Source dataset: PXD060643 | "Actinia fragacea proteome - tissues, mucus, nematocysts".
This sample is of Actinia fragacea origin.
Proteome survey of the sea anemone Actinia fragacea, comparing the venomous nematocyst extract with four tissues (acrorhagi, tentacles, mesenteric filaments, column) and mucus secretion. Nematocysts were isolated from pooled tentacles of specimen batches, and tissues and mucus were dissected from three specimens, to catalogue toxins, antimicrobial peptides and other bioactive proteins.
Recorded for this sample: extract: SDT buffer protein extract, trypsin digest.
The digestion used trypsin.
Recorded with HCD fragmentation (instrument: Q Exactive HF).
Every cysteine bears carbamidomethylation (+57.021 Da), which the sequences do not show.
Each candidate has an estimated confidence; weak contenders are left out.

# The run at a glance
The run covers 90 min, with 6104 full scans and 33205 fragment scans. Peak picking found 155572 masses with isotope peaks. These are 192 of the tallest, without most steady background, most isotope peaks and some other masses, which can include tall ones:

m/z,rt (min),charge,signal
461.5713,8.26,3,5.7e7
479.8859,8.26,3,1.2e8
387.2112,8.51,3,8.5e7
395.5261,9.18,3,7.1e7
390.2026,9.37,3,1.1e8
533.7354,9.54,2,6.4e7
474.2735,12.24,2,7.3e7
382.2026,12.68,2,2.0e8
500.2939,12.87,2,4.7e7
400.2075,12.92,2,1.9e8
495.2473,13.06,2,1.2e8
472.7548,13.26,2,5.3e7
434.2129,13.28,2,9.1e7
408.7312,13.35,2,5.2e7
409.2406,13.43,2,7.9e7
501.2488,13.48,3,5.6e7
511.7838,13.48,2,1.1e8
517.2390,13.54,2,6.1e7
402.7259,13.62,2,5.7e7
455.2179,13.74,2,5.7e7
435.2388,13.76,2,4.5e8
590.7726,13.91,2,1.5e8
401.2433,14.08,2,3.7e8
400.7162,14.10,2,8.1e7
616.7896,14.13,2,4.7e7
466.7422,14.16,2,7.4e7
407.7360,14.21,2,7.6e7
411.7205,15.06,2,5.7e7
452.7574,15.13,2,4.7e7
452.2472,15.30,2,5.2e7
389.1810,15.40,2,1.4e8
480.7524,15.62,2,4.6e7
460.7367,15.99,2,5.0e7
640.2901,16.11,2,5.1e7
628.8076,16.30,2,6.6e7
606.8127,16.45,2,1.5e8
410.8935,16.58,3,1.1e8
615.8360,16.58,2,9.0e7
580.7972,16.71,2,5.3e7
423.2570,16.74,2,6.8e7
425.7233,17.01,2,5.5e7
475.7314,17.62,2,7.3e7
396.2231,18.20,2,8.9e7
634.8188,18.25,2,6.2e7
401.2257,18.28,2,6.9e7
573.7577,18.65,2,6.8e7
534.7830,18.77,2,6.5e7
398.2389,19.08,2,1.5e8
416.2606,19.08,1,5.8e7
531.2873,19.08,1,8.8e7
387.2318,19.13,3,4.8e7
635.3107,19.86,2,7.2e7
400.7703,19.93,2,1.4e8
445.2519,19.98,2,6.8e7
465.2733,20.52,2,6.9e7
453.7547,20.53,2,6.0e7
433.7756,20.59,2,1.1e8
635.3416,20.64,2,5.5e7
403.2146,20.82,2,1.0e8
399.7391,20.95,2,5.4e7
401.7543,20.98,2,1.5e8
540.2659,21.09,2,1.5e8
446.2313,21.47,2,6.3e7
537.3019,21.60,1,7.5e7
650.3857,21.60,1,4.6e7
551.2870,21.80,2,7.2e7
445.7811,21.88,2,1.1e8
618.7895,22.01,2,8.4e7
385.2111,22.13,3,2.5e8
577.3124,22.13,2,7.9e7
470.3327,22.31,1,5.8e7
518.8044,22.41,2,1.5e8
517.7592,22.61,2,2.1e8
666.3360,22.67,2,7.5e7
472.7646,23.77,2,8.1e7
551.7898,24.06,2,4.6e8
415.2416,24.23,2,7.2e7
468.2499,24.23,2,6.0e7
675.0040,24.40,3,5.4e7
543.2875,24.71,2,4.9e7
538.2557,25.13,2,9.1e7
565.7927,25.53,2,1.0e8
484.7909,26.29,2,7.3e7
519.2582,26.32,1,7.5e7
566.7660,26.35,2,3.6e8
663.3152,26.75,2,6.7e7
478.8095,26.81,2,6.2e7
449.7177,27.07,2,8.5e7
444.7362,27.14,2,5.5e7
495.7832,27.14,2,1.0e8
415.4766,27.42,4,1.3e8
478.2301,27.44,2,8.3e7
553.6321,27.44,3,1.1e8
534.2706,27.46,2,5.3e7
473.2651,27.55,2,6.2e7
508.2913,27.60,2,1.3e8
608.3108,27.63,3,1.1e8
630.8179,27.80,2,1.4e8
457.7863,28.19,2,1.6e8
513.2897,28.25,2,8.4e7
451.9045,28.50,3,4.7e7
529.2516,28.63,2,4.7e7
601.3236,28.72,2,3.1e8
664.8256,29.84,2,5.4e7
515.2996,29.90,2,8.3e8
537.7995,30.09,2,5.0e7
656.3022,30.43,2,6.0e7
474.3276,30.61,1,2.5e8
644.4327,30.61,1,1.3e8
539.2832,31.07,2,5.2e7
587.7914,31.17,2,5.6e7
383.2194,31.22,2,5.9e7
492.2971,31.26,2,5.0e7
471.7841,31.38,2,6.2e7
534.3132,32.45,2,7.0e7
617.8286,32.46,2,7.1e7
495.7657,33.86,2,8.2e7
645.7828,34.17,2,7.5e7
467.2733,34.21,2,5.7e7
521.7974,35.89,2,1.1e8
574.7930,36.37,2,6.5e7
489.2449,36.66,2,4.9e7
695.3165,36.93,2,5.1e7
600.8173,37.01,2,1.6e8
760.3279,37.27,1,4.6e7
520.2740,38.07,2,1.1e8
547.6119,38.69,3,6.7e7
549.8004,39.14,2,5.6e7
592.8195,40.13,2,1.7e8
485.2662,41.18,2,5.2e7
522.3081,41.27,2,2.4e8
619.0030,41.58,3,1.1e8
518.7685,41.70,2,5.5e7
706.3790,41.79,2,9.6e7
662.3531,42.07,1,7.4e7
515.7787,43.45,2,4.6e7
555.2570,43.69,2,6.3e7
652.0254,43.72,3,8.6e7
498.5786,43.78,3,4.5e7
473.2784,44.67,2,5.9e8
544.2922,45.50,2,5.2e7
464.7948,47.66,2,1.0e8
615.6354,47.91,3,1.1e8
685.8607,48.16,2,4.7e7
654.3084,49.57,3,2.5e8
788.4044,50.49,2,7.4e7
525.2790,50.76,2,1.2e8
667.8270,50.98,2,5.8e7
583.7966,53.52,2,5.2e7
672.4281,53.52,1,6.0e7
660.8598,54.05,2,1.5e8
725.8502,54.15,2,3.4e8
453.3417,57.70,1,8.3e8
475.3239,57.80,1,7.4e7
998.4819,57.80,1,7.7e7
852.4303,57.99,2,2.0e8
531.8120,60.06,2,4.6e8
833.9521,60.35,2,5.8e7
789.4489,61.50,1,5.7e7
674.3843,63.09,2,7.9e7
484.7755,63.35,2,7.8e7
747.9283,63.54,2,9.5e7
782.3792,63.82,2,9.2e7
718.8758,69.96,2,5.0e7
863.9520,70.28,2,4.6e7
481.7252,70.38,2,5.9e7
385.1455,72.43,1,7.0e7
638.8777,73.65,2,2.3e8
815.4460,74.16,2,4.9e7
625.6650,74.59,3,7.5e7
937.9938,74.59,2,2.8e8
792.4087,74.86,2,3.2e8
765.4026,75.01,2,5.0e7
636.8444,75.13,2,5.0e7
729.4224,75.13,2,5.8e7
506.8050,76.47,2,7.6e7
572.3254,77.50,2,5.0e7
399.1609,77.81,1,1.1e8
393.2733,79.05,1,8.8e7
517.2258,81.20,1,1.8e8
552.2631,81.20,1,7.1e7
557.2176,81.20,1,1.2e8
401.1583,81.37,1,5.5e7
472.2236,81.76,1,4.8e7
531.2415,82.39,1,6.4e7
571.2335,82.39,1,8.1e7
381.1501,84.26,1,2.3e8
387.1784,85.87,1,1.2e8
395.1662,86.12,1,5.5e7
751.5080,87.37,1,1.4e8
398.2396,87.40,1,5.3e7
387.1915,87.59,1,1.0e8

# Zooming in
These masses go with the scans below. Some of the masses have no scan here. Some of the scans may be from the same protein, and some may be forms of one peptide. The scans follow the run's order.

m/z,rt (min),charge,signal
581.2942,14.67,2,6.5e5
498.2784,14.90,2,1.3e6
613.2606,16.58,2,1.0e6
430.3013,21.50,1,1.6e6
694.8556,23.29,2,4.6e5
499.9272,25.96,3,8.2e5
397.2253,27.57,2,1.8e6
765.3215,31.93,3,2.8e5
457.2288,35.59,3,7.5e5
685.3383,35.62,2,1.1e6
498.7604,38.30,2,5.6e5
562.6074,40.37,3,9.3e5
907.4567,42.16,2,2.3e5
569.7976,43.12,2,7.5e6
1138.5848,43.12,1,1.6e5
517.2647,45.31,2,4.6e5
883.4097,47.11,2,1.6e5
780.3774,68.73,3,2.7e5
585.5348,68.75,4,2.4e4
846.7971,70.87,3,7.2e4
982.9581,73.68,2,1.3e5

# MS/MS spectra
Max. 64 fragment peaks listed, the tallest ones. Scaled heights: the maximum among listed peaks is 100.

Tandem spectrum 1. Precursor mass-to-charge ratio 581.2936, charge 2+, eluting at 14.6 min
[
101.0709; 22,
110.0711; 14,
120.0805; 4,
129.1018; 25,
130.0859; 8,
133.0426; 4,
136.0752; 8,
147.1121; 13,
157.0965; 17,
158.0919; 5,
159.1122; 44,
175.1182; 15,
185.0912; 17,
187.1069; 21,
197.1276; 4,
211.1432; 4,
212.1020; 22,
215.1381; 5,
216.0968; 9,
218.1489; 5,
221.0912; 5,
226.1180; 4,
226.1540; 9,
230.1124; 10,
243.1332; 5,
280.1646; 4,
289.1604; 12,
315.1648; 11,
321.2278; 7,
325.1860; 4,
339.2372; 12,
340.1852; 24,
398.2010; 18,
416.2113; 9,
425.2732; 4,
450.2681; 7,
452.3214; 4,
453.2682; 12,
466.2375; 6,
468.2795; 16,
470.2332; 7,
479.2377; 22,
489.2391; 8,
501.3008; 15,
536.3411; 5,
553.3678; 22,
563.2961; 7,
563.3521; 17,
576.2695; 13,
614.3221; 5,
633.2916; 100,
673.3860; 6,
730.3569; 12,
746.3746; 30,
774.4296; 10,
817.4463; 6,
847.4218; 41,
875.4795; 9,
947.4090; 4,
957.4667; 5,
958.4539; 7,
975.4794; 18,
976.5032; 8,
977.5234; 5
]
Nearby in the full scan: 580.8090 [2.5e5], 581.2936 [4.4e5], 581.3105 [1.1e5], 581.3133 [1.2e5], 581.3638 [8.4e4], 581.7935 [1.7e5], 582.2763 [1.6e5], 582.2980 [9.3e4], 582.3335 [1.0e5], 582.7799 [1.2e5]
Peaks accounted for:
y(1) 175.1182
y(2) 289.1604
y(4) 489.2391
y(5) 576.2695
y(6) 633.2916
y(7) 746.3746
y(8) 847.4218
y(9) 975.4794
b(2) 187.1069
b(3) 315.1648
b(4) 416.2113
y(1)-17 158.0919
y(9)-18 957.4667
y(9)-17 958.4539
y(9)-18(2+) 479.2377
b(4)-18 398.2010
a(2) 159.1122
internal-TI-18 197.1276
internal-QT-18 212.1020
internal-TI 215.1381
internal-GSA 216.0968
internal-QT 230.1124
imm(Q) 101.0709
Rank 1: SVQTIGSAENR - 0.99
Source protein: Succinate dehydrogenase [ubiquinone] flavoprotein subunit, mitochondrial (LOC116293155, A0A6P8HUS3, Actinia tenebrosa)

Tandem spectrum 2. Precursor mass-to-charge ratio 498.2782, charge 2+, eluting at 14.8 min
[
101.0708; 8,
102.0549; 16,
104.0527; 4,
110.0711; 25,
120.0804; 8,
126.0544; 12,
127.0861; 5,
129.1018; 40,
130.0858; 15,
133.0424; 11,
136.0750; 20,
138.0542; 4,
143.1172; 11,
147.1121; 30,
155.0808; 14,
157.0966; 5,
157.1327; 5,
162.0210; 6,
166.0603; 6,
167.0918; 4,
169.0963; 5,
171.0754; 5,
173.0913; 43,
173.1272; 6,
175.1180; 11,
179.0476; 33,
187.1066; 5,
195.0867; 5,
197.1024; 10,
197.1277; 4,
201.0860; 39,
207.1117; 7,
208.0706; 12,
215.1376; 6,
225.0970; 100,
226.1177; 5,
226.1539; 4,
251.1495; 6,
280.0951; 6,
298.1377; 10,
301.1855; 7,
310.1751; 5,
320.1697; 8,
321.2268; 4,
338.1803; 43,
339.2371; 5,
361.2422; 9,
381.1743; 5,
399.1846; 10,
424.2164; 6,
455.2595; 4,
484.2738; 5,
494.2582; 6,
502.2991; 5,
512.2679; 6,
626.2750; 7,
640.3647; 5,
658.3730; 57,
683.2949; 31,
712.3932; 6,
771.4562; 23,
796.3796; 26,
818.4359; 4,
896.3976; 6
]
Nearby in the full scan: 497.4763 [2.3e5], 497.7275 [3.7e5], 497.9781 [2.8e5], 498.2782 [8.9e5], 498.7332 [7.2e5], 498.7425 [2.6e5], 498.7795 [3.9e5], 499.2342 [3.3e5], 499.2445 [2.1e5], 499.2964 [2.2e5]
Peaks accounted for:
y(1) 147.1121
y(3) 361.2422
y(6) 658.3730
y(7) 771.4562
b(2) 225.0970
b(3) 338.1803
y(1)-18 129.1018
y(1)-17 130.0858
y(6)-18 640.3647
b(3)-18 320.1697
a(2) 197.1024
internal-PAE 298.1377
internal-PAET 399.1846
internal-PAETL 512.2679
imm(E) 102.0549
imm(H) 110.0711
Rank 1: SHLPAETLK - 0.95
Source protein: Succinate dehydrogenase [ubiquinone] flavoprotein subunit, mitochondrial (LOC116293155, A0A6P8HUS3, Actinia tenebrosa)

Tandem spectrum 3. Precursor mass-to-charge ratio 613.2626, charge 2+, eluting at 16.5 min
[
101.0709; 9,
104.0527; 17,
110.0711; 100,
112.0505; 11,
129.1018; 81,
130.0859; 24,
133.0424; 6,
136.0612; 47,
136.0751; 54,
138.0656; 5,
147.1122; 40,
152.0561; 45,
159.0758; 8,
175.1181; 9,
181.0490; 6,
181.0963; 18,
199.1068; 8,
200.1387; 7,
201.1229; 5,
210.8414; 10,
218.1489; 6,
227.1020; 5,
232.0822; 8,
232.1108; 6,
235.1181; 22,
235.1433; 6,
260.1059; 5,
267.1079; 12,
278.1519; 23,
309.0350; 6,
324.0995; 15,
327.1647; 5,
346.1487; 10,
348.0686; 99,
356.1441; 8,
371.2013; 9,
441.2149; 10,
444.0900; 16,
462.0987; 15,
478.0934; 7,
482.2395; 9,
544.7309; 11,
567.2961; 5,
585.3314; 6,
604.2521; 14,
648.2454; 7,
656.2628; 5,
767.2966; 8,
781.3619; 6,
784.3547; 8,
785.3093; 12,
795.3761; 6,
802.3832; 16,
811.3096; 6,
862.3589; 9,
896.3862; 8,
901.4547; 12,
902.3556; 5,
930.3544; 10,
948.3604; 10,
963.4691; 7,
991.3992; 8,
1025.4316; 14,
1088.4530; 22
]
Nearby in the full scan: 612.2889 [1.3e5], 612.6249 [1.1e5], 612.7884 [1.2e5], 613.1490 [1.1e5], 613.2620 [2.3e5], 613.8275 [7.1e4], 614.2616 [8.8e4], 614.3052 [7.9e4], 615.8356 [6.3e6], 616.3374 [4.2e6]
Peaks accounted for:
y(1) 147.1122
y(2) 278.1519
y(3) 441.2149
y(6) 862.3589
y(7) 991.3992
y(8) 1088.4530
y(8)(2+) 544.7309
b(2) 235.1181
b(5) 656.2628
b(6) 785.3093
b(7) 948.3604
y(1)-18 129.1018
y(1)-17 130.0859
b(3)-18 346.1487
b(6)-18 767.2966
b(7)-18 930.3544
prec-18(2+) 604.2521
internal-PEE 356.1441
internal-PEEYE 648.2454
internal-PEEYEY 811.3096
imm(M) 104.0527
imm(H) 110.0711
imm(Y) 136.0751
Rank 1: HPEEYEYMK - 0.99
Source protein: Reticulocalbin-3 (LOC116296008, A0A6P8HWS6, Actinia tenebrosa)

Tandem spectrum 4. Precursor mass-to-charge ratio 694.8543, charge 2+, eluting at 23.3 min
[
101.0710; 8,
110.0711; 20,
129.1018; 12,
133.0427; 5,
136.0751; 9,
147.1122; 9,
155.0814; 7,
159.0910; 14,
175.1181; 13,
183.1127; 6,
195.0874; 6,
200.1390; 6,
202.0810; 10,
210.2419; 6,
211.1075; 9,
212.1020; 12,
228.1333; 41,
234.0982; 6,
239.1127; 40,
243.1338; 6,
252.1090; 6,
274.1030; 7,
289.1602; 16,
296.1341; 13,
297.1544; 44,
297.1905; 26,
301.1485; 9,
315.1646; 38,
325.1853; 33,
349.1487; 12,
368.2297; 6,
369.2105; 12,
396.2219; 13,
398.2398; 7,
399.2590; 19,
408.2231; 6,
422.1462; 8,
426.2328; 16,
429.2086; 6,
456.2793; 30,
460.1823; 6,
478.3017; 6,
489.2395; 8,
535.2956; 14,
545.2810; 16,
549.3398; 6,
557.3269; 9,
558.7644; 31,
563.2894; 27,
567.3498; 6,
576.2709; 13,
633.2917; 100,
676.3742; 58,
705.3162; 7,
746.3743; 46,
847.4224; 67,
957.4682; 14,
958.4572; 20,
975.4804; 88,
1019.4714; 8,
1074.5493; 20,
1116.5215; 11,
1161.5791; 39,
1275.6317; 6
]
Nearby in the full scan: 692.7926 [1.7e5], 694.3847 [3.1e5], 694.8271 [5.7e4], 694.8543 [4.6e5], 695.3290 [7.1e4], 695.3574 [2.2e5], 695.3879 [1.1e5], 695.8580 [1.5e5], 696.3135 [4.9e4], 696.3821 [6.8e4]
Compared with scan 1, this peptide measures about 227.12 Da heavier. The peaks in common include that scan's y(1), y(2), y(4), y(5), y(6), y(7), y(8) and y(9).
Peaks accounted for:
y(1) 175.1181
y(2) 289.1602
y(4) 489.2395
y(5) 576.2709
y(6) 633.2917
y(7) 746.3743
y(8) 847.4224
y(9) 975.4804
y(10) 1074.5493
y(11) 1161.5791
y(12) 1275.6317
b(2) 228.1333
b(3) 315.1646
y(9)-18 957.4682
y(9)-17 958.4572
b(2)-17 211.1075
b(3)-18 297.1544
b(4)-18 396.2219
a(2) 200.1390
internal-NS 202.0810
internal-NSV 301.1485
internal-NSVQ 429.2086
imm(Q) 101.0710
Rank 1: INSVQTIGSAENR - 0.99
Source protein: Succinate dehydrogenase [ubiquinone] flavoprotein subunit, mitochondrial (LOC116293155, A0A6P8HUS3, Actinia tenebrosa)

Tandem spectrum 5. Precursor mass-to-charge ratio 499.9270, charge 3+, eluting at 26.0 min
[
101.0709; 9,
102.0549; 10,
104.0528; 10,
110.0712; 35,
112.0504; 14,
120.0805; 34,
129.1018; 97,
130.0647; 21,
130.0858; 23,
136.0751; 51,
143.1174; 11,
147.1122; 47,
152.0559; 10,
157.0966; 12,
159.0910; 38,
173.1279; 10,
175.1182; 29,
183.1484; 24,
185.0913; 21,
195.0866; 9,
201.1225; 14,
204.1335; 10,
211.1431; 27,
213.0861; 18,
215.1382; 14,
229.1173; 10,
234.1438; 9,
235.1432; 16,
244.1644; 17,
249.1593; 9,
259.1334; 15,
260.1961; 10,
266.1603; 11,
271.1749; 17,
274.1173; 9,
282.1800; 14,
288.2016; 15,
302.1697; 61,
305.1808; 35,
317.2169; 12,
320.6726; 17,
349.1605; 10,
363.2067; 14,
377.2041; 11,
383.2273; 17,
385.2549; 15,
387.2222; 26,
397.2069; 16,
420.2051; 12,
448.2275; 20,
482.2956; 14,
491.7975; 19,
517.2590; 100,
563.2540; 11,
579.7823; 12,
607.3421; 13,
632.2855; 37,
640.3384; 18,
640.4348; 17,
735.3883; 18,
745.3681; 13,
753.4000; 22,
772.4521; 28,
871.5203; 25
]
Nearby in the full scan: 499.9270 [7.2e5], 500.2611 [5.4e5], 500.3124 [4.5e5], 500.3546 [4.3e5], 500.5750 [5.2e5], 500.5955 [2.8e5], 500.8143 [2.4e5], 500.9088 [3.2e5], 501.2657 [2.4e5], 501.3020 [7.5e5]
Peaks accounted for:
y(1) 147.1122
y(2) 204.1335
y(3) 305.1808
y(4) 420.2051
y(5) 517.2590
y(5)(2+) 259.1334
y(6) 632.2855
y(7) 745.3681
b(2) 266.1603
b(6) 753.4000
b(6)(2+) 377.2041
y(1)-18 129.1018
y(1)-17 130.0858
b(6)-18 735.3883
internal-TLS 302.1697
imm(H) 110.0712
imm(W) 159.0910
Rank 1: KHTLSWIDPDTGK - 0.99
Source protein: Succinate dehydrogenase [ubiquinone] flavoprotein subunit, mitochondrial (LOC116293155, A0A6P8HUS3, Actinia tenebrosa)

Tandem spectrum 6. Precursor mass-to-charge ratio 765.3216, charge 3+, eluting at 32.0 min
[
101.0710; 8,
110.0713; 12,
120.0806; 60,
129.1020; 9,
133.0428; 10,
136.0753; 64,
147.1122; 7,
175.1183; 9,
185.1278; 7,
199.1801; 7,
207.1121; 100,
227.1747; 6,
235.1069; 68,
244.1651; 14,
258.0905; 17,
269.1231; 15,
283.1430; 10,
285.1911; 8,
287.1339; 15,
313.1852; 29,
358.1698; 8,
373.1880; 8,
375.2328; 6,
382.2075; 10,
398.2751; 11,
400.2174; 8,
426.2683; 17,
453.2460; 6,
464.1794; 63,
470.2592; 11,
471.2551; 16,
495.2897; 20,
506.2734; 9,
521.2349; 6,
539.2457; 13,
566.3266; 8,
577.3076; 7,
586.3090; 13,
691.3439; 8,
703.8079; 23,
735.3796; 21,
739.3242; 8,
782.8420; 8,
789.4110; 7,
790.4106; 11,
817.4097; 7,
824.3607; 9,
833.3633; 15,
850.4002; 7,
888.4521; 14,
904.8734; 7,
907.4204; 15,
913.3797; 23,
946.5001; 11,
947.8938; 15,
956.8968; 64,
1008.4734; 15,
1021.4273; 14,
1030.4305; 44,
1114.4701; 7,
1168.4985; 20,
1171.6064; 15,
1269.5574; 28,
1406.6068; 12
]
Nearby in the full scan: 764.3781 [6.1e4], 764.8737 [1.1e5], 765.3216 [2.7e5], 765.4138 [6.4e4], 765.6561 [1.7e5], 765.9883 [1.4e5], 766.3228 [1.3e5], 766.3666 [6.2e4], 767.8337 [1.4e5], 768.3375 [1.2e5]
Peaks accounted for:
y(1) 175.1183
y(3) 375.2328
y(4) 506.2734
y(5) 577.3076
y(7) 735.3796
y(8) 850.4002
y(9) 907.4204
y(10) 1008.4734
y(11) 1168.4985
y(12) 1269.5574
y(13) 1406.6068
y(13)(2+) 703.8079
y(14)(2+) 739.3242
y(15)(2+) 782.8420
y(16)(2+) 833.3633
y(17)(2+) 913.3797
y(18)(2+) 956.8968
y(19)(2+) 1030.4305
b(2) 235.1069
y(16)-18(2+) 824.3607
y(17)-17(2+) 904.8734
y(18)-18(2+) 947.8938
y(19)-18(2+) 1021.4273
a(2) 207.1121
imm(H) 110.0713
imm(F) 120.0806
imm(C(cam)) 133.0428
imm(Y) 136.0753
Rank 1: AYFSCTSAHTCTGDGTAMISR - 0.99
Source protein: Succinate dehydrogenase [ubiquinone] flavoprotein subunit, mitochondrial (LOC116293155, A0A6P8HUS3, Actinia tenebrosa)

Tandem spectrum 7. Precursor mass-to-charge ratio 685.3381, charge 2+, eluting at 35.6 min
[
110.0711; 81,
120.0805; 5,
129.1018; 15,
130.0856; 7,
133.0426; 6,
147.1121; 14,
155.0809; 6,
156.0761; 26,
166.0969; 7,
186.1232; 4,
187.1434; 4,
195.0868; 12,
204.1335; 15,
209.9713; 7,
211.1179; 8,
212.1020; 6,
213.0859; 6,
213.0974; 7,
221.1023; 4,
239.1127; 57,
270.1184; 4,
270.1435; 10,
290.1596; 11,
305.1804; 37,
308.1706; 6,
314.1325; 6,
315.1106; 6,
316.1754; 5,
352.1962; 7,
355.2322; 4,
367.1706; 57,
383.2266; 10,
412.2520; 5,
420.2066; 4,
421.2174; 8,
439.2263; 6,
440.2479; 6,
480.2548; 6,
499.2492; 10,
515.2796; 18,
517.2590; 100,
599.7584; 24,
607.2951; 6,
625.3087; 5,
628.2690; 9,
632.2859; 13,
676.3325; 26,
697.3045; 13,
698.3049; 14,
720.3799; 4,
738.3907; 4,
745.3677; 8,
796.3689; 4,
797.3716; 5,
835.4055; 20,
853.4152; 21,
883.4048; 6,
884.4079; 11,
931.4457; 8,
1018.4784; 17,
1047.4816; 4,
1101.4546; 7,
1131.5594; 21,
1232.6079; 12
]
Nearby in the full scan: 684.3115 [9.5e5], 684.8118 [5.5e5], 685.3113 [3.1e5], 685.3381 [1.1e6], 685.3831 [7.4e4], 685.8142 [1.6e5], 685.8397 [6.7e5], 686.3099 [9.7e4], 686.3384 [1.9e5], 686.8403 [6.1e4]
Relative to scan 5, the neutral mass is about 128.10 Da lighter. The peaks in common include scan 5's y(1), y(2), y(3), y(4), y(5), y(6) and y(7). Moved by the same mass: that scan's b(6) to 625.3087 (b(5) here).
Peaks accounted for:
y(1) 147.1121
y(2) 204.1335
y(3) 305.1804
y(4) 420.2066
y(5) 517.2590
y(6) 632.2859
y(7) 745.3677
y(8) 931.4457
y(9) 1018.4784
y(10) 1131.5594
y(11) 1232.6079
b(2) 239.1127
b(3) 352.1962
b(4) 439.2263
b(5) 625.3087
b(6) 738.3907
b(7) 853.4152
y(1)-18 129.1018
y(1)-17 130.0856
y(2)-18 186.1232
y(5)-18 499.2492
b(2)-18 221.1023
b(4)-18 421.2174
b(5)-18 607.2951
b(6)-18 720.3799
b(7)-18 835.4055
b(9)-18 1047.4816
a(2) 211.1179
prec-18(2+) 676.3325
internal-DP 213.0859
internal-PDT 314.1325
imm(H) 110.0711
Rank 1: HTLSWIDPDTGK - 0.99
Source protein: Succinate dehydrogenase [ubiquinone] flavoprotein subunit, mitochondrial (LOC116293155, A0A6P8HUS3, Actinia tenebrosa)

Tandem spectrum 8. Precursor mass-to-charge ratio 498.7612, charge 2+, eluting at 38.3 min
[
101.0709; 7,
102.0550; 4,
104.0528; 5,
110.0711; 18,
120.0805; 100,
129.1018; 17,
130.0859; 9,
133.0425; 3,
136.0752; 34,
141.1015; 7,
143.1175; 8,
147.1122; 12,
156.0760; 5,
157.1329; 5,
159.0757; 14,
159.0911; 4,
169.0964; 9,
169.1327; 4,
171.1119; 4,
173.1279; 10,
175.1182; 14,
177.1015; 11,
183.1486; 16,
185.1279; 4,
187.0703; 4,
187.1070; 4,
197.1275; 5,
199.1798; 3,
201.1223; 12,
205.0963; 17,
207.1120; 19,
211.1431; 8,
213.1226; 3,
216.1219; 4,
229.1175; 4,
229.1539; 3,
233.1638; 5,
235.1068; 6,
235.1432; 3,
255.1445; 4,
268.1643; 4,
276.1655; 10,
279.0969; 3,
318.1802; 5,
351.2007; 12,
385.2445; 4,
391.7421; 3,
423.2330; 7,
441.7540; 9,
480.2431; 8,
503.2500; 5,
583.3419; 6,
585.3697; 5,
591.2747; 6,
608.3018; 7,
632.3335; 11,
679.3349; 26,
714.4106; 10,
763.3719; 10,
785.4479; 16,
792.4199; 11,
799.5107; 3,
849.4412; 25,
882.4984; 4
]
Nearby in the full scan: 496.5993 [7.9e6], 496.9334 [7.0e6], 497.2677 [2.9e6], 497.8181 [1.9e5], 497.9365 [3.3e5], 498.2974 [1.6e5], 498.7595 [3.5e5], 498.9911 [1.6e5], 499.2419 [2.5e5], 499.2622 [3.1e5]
Peaks accounted for:
y(1) 147.1122
y(3) 351.2007
y(4) 480.2431
y(5) 608.3018
y(6) 679.3349
y(7) 792.4199
y(8) 849.4412
b(2) 205.0963
b(3) 318.1802
y(1)-18 129.1018
y(1)-17 130.0859
y(5)-17 591.2747
a(2) 177.1015
imm(Q) 101.0709
imm(E) 102.0550
imm(F) 120.0805
Rank 1: FGLAQEGFK - 0.99
Source protein: Succinate dehydrogenase [ubiquinone] flavoprotein subunit, mitochondrial (LOC116293155, A0A6P8HUS3, Actinia tenebrosa)

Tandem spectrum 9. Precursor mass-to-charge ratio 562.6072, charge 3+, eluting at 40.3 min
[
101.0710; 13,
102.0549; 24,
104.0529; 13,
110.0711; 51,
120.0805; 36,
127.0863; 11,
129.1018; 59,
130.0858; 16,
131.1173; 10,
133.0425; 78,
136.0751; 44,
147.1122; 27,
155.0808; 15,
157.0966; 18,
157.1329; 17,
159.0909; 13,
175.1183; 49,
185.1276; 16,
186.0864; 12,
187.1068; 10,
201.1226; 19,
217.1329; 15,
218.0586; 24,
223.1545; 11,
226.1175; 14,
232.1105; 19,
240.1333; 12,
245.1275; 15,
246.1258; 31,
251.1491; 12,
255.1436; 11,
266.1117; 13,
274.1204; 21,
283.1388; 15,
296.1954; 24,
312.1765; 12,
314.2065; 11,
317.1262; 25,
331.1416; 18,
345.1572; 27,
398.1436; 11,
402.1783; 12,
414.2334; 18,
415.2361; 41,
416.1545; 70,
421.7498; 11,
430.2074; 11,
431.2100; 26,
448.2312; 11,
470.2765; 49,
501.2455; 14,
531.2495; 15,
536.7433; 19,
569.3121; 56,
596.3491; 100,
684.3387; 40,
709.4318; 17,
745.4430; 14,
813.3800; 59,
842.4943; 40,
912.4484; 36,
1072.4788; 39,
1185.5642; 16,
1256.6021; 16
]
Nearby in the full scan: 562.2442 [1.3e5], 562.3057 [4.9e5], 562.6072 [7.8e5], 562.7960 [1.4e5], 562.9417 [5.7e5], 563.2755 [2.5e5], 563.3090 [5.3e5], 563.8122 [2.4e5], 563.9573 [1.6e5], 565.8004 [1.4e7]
Peaks accounted for:
y(1) 175.1183
y(2) 312.1765
y(5) 569.3121
y(6) 684.3387
y(7) 813.3800
y(8) 912.4484
y(9) 1072.4788
y(9)(2+) 536.7433
y(10) 1185.5642
y(11) 1256.6021
b(2) 157.0966
b(3) 317.1262
b(4) 430.2074
b(5) 501.2455
a(2) 129.1018
internal-GCI 331.1416
internal-CIA 345.1572
internal-GCIA 402.1783
imm(E) 102.0549
imm(H) 110.0711
imm(C(cam)) 133.0425
Rank 1: VGCIALCVEDGSLHR - 0.99
Source protein: Succinate dehydrogenase [ubiquinone] flavoprotein subunit, mitochondrial (LOC116293155, A0A6P8HUS3, Actinia tenebrosa)

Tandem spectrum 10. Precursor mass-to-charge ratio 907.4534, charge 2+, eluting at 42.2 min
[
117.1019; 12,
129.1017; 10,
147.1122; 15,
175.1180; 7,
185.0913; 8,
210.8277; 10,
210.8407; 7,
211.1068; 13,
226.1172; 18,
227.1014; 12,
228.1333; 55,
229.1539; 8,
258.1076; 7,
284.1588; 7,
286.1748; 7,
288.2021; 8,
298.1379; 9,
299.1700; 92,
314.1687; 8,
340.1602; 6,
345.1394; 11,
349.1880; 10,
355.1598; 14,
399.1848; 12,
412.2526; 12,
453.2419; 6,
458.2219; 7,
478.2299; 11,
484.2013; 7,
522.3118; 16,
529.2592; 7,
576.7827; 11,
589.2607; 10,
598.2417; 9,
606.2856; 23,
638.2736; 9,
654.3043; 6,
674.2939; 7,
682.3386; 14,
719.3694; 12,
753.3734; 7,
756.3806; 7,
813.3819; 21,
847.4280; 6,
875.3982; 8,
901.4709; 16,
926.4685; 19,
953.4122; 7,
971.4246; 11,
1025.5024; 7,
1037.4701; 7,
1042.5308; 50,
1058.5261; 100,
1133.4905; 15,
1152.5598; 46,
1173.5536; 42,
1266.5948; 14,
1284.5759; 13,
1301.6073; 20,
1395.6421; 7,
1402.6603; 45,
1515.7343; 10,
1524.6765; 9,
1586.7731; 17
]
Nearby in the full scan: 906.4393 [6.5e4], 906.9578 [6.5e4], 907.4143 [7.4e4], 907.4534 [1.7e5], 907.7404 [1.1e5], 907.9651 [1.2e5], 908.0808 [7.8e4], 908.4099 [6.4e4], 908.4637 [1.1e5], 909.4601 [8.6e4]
Peaks accounted for:
y(1) 147.1122
y(3) 349.1880
y(4) 478.2299
y(5) 606.2856
y(6) 719.3694
y(7) 847.4280
y(9) 1058.5261
y(10) 1173.5536
y(11) 1301.6073
y(12) 1402.6603
y(13) 1515.7343
y(14) 1586.7731
b(2) 228.1333
b(3) 299.1700
b(4) 412.2526
b(7) 756.3806
y(1)-18 129.1017
y(5)-17 589.2607
y(11)-17 1284.5759
b(2)-17 211.1068
internal-QE 258.1076
internal-ALT 286.1748
internal-PNQ 340.1602
internal-TQD 345.1394
internal-PNQI 453.2419
internal-LTQD 458.2219
Rank 1: VQALTQDPNQIQEAMK - 0.99
Source protein: La-related protein 1B-like (LOC116291868, A0A6P8HJB4, Actinia tenebrosa)

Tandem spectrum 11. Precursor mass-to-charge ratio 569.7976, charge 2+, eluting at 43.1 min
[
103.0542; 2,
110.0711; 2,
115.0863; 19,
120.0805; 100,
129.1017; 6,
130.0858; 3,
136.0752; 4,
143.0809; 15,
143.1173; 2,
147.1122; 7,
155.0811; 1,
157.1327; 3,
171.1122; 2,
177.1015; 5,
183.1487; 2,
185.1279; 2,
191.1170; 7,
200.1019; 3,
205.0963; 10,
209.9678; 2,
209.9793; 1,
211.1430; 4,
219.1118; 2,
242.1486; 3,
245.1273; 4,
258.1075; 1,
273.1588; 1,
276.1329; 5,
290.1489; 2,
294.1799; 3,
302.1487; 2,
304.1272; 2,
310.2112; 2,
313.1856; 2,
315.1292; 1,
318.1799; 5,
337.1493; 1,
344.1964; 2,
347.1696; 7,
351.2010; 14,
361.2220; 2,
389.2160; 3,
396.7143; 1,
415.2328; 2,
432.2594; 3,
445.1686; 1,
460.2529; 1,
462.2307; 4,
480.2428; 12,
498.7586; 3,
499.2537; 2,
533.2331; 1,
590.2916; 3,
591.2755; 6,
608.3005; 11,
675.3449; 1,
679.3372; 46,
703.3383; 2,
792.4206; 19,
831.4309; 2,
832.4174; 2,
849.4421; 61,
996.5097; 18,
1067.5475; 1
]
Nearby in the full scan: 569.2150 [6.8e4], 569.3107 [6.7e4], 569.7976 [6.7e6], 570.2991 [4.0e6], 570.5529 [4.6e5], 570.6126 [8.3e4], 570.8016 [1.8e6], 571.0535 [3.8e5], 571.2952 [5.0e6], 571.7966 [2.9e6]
Compared with scan 8, the neutral mass is about 142.07 Da heavier. Recurring here: that scan's y(1), y(3), y(4), y(5), y(6), y(7) and y(8). Shifted by that mass: that scan's b(2) to 347.1696 (b(4) here), b(3) to 460.2529 (b(5) here).
Peaks accounted for:
y(1) 147.1122
y(2) 294.1799
y(3) 351.2010
y(4) 480.2428
y(5) 608.3005
y(6) 679.3372
y(7) 792.4206
y(7)(2+) 396.7143
y(8) 849.4421
y(9) 996.5097
y(9)(2+) 498.7586
y(10) 1067.5475
b(2) 143.0809
b(3) 290.1489
b(4) 347.1696
b(5) 460.2529
y(1)-18 129.1017
y(1)-17 130.0858
y(4)-18 462.2307
y(5)-18 590.2916
y(5)-17 591.2755
y(8)-18 831.4309
y(8)-17 832.4174
a(2) 115.0863
a(5) 432.2594
internal-GL-28 143.1173
internal-LA-28 157.1327
internal-GL 171.1122
internal-FG-28 177.1015
internal-LA 185.1279
internal-AF-28 191.1170
internal-AQ 200.1019
internal-FG 205.0963
internal-AF 219.1118
internal-GLA 242.1486
internal-QE 258.1075
internal-AFG 276.1329
internal-LAQ 313.1856
internal-QEG 315.1292
internal-FGL 318.1799
internal-AFGL 389.2160
imm(F) 120.0805
Rank 1: AAFGLAQEGFK - 0.99
Source protein: Succinate dehydrogenase [ubiquinone] flavoprotein subunit, mitochondrial (LOC116293155, A0A6P8HUS3, Actinia tenebrosa)

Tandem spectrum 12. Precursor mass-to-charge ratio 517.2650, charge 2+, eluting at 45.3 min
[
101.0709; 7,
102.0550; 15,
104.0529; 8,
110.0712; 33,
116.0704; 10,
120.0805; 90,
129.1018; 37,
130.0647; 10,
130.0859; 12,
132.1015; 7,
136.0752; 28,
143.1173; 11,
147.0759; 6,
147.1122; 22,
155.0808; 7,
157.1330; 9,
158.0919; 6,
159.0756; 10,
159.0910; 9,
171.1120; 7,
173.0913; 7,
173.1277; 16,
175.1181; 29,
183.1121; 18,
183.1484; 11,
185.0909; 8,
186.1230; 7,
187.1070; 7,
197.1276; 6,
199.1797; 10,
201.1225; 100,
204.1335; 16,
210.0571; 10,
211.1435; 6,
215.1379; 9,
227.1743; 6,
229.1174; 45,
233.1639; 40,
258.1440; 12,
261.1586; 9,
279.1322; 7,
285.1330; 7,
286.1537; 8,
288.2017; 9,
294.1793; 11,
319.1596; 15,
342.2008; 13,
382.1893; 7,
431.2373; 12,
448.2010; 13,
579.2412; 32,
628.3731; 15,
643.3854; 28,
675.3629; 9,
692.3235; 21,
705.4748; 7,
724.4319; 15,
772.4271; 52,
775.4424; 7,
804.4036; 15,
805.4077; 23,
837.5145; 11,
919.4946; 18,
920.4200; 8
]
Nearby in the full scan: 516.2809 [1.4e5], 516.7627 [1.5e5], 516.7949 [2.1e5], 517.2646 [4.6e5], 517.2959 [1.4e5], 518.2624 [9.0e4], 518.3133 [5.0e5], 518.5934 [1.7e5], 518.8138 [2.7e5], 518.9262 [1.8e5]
Peaks accounted for:
y(1) 147.1122
y(2) 204.1335
y(3) 319.1596
y(4) 448.2010
y(5) 579.2412
y(6) 692.3235
y(7) 805.4077
b(2) 229.1174
b(3) 342.2008
y(1)-18 129.1018
y(1)-17 130.0859
y(2)-18 186.1230
y(2)-17 187.1070
a(2) 201.1225
imm(E) 102.0550
imm(M) 104.0529
Rank 1: LDLLMEDGK - 0.99
Source protein: Succinate dehydrogenase [ubiquinone] flavoprotein subunit, mitochondrial (LOC116293155, A0A6P8HUS3, Actinia tenebrosa)

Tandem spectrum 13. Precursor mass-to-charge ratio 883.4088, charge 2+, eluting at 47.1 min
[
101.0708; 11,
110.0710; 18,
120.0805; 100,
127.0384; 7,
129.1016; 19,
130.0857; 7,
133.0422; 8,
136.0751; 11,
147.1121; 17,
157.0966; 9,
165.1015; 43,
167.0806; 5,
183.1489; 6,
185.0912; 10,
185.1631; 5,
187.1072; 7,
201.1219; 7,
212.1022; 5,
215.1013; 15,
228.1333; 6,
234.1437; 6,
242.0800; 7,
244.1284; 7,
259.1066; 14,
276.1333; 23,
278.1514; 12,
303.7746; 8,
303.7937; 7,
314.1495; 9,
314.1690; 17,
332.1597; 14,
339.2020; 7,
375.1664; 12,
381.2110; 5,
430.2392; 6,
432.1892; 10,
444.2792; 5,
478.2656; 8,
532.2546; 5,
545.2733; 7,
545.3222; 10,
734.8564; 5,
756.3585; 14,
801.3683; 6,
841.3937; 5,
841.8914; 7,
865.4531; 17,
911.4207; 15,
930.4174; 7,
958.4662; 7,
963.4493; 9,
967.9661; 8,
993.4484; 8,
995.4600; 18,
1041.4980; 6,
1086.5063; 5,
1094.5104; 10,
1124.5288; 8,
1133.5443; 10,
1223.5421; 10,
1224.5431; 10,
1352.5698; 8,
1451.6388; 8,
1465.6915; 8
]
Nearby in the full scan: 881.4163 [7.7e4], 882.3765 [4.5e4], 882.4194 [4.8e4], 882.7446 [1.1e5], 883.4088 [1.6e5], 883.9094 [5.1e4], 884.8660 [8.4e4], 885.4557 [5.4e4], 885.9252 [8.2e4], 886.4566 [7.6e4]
Peaks accounted for:
y(1) 147.1121
y(8) 993.4484
y(9) 1094.5104
y(10) 1223.5421
y(11) 1352.5698
y(12) 1451.6388
b(2) 215.1013
b(3) 314.1690
y(1)-18 129.1016
y(1)-17 130.0857
y(2)-18 244.1284
a(2) 187.1072
y(10) iso1 1224.5431
Rank 1: DVVVEETMEDIDKDK selected as M+1 - 0.99
Source protein: Reticulocalbin-3 (LOC116296008, A0A6P8HWS6, Actinia tenebrosa)

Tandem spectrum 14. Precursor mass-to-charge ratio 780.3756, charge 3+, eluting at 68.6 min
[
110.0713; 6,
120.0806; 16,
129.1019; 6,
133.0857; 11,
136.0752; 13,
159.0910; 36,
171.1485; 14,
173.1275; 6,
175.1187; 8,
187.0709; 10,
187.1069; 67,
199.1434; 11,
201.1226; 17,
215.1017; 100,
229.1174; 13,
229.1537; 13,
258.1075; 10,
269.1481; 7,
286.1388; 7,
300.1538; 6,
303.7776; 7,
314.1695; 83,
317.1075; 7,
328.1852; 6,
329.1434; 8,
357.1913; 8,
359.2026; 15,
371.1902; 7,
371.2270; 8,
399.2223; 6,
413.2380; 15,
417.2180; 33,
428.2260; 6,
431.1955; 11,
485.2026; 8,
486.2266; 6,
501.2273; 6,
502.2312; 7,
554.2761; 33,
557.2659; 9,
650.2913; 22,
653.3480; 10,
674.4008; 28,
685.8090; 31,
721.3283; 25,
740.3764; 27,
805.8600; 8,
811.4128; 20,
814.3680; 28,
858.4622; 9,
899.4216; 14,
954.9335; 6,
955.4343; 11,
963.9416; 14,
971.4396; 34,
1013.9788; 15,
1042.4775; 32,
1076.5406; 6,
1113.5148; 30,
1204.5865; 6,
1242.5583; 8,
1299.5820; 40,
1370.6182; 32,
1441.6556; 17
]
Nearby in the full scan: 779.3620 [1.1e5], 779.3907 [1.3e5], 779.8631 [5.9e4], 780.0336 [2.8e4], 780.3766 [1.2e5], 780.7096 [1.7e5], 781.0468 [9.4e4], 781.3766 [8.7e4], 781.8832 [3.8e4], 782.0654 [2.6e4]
Peaks accounted for:
y(1) 175.1187
y(4) 417.2180
y(5) 554.2761
y(6) 653.3480
y(7) 740.3764
y(8) 811.4128
y(9) 971.4396
y(9)(2+) 486.2266
y(10) 1042.4775
y(11) 1113.5148
y(11)(2+) 557.2659
y(12) 1242.5583
y(13) 1299.5820
y(13)(2+) 650.2913
y(14) 1370.6182
y(14)(2+) 685.8090
y(15) 1441.6556
y(15)(2+) 721.3283
y(16)(2+) 814.3680
y(18)(2+) 899.4216
y(19)(2+) 963.9416
b(2) 215.1017
b(3) 314.1695
b(4) 413.2380
y(16)-17(2+) 805.8600
y(19)-18(2+) 954.9335
y(19)-17(2+) 955.4343
a(2) 187.1069
internal-VV-28 171.1485
internal-EG 187.0709
internal-VV 199.1434
internal-VE-28 201.1226
internal-VE 229.1174
internal-AGE 258.1075
internal-VEG 286.1388
internal-EGL 300.1538
internal-VVE 328.1852
internal-AAGE 329.1434
internal-GLW 357.1913
internal-VEGL 399.2223
internal-GLWA 428.2260
imm(H) 110.0713
imm(W) 159.0910
Rank 1: DVVVEGLWAAGEAACASVHGANR - 0.99
Source protein: Succinate dehydrogenase [ubiquinone] flavoprotein subunit, mitochondrial (LOC116293155, A0A6P8HUS3, Actinia tenebrosa)

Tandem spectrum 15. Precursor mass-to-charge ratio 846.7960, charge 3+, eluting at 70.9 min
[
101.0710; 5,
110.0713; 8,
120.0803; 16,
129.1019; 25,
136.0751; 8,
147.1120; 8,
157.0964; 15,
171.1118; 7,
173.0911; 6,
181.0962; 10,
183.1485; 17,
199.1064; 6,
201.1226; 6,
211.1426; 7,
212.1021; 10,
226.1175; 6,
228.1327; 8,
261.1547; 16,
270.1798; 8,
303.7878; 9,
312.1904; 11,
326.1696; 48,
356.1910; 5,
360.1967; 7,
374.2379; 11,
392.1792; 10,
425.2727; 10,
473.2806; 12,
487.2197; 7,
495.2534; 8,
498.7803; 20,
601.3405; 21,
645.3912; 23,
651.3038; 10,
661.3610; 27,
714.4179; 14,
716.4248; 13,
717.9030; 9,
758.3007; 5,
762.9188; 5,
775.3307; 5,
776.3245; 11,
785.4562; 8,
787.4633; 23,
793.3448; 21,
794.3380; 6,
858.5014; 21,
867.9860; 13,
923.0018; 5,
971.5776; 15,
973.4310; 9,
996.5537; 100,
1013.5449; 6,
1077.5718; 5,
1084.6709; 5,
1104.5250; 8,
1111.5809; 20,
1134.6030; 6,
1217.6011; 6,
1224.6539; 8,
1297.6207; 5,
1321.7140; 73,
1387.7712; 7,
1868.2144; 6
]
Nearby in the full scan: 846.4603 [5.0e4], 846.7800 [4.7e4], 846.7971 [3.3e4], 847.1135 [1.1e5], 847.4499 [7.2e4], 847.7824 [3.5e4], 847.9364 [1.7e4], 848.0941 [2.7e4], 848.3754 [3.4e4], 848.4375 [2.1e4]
Peaks accounted for:
y(1) 147.1120
y(2) 261.1547
y(3) 374.2379
y(6) 645.3912
y(7) 716.4248
y(8) 787.4633
y(9) 858.5014
y(10) 971.5776
y(11) 1084.6709
y(14) 1387.7712
y(15)(2+) 762.9188
y(17)(2+) 867.9860
y(20)(2+) 1077.5718
y(21)(2+) 1134.6030
b(2) 157.0964
b(3) 270.1798
b(9) 1013.5449
y(18)-18(2+) 923.0018
b(5)-17 495.2534
a(2) 129.1019
internal-LNQ 356.1910
internal-PLHSTD 651.3038
imm(Q) 101.0710
imm(H) 110.0713
imm(Y) 136.0751
Rank 1: GVLNQYQPLHSTDILAAAGTLINK selected as M+1 - 0.98
Source protein: Uncharacterized protein LOC116301685 isoform X1 (LOC116301685, A0A6P8IID6, Actinia tenebrosa)

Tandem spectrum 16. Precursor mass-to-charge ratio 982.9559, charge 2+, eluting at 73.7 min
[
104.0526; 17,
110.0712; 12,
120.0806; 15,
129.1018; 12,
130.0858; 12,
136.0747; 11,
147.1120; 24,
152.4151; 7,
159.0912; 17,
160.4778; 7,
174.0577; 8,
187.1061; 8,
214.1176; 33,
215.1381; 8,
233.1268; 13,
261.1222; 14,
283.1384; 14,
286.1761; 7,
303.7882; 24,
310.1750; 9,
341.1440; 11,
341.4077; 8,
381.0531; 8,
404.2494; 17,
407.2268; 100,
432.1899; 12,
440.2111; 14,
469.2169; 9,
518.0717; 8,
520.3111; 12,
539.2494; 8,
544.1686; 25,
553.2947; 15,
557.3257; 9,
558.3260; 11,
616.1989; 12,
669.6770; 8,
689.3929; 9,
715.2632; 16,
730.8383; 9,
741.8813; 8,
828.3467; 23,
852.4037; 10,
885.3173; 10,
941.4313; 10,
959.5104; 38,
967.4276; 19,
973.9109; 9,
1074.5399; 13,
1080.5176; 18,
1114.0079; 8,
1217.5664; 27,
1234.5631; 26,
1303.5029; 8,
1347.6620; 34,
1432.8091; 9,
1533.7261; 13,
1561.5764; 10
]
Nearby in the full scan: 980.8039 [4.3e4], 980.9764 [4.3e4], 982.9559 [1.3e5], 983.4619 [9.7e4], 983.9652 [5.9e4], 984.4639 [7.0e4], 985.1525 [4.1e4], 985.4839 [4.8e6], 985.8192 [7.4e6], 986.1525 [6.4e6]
Peaks accounted for:
y(1) 147.1120
y(2) 310.1750
y(3) 407.2268
y(4) 520.3111
y(8) 959.5104
y(9) 1074.5399
y(10) 1234.5631
y(11) 1347.6620
y(12) 1533.7261
b(3) 214.1176
b(5) 432.1899
y(1)-18 129.1018
y(1)-17 130.0858
internal-PY-28 233.1268
internal-PY 261.1222
internal-PDQ 341.1440
internal-PDQV 440.2111
internal-PDQVI 553.2947
imm(M) 104.0526
imm(Y) 136.0747
imm(W) 159.0912
Rank 1: GGVMSWICDPDQVIPYK - 0.90
Source protein: Uncharacterized protein LOC116291572 (LOC116291572, A0A6P8HPK7, Actinia tenebrosa)

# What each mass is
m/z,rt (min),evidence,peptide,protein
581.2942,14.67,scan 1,SVQTIGSAENR,"Succinate dehydrogenase [ubiquinone] flavoprotein subunit, mitochondrial (A0A6P8HUS3)"
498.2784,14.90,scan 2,SHLPAETLK,"Succinate dehydrogenase [ubiquinone] flavoprotein subunit, mitochondrial (A0A6P8HUS3)"
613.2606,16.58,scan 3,HPEEYEYMK,Reticulocalbin-3 (A0A6P8HWS6)
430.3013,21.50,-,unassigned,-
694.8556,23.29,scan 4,INSVQTIGSAENR,"Succinate dehydrogenase [ubiquinone] flavoprotein subunit, mitochondrial (A0A6P8HUS3)"
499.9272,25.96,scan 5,KHTLSWIDPDTGK,"Succinate dehydrogenase [ubiquinone] flavoprotein subunit, mitochondrial (A0A6P8HUS3)"
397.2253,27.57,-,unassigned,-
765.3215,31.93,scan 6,AYFSCTSAHTCTGDGTAMISR,"Succinate dehydrogenase [ubiquinone] flavoprotein subunit, mitochondrial (A0A6P8HUS3)"
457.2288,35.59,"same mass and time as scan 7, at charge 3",HTLSWIDPDTGK,"Succinate dehydrogenase [ubiquinone] flavoprotein subunit, mitochondrial (A0A6P8HUS3)"
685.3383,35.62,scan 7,HTLSWIDPDTGK,"Succinate dehydrogenase [ubiquinone] flavoprotein subunit, mitochondrial (A0A6P8HUS3)"
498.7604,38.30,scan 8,FGLAQEGFK,"Succinate dehydrogenase [ubiquinone] flavoprotein subunit, mitochondrial (A0A6P8HUS3)"
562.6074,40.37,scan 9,VGCIALCVEDGSLHR,"Succinate dehydrogenase [ubiquinone] flavoprotein subunit, mitochondrial (A0A6P8HUS3)"
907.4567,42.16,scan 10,VQALTQDPNQIQEAMK,La-related protein 1B-like (A0A6P8HJB4)
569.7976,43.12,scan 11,AAFGLAQEGFK,"Succinate dehydrogenase [ubiquinone] flavoprotein subunit, mitochondrial (A0A6P8HUS3)"
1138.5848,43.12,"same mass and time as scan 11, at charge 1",AAFGLAQEGFK,"Succinate dehydrogenase [ubiquinone] flavoprotein subunit, mitochondrial (A0A6P8HUS3)"
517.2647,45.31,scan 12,LDLLMEDGK,"Succinate dehydrogenase [ubiquinone] flavoprotein subunit, mitochondrial (A0A6P8HUS3)"
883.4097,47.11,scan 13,DVVVEETMEDIDKDK selected as M+1,Reticulocalbin-3 (A0A6P8HWS6)
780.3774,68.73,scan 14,DVVVEGLWAAGEAACASVHGANR,"Succinate dehydrogenase [ubiquinone] flavoprotein subunit, mitochondrial (A0A6P8HUS3)"
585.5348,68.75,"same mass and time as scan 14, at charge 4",DVVVEGLWAAGEAACASVHGANR,"Succinate dehydrogenase [ubiquinone] flavoprotein subunit, mitochondrial (A0A6P8HUS3)"
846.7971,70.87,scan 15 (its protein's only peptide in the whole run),GVLNQYQPLHSTDILAAAGTLINK selected as M+1,Uncharacterized protein LOC116301685 isoform X1 (A0A6P8IID6) (rests on one peptide)
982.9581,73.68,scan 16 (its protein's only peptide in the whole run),GGVMSWICDPDQVIPYK,Uncharacterized protein LOC116291572 (A0A6P8HPK7) (rests on one peptide)

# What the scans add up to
- Scans 1, 2, 4, 5, 6, 7, 8, 9, 11, 12 and 14: 11 peptides of Succinate dehydrogenase [ubiquinone] flavoprotein subunit, mitochondrial (LOC116293155, A0A6P8HUS3, Actinia tenebrosa). These scans cover residues 76-86, 222-230, 232-246, 262-282, 369-377, 429-451, 573-585 and 624-636 of its 664 residues.
- Scans 3 and 13: 2 peptides of Reticulocalbin-3 (LOC116296008, A0A6P8HWS6, Actinia tenebrosa). These scans cover residues 199-222 of its 337 residues.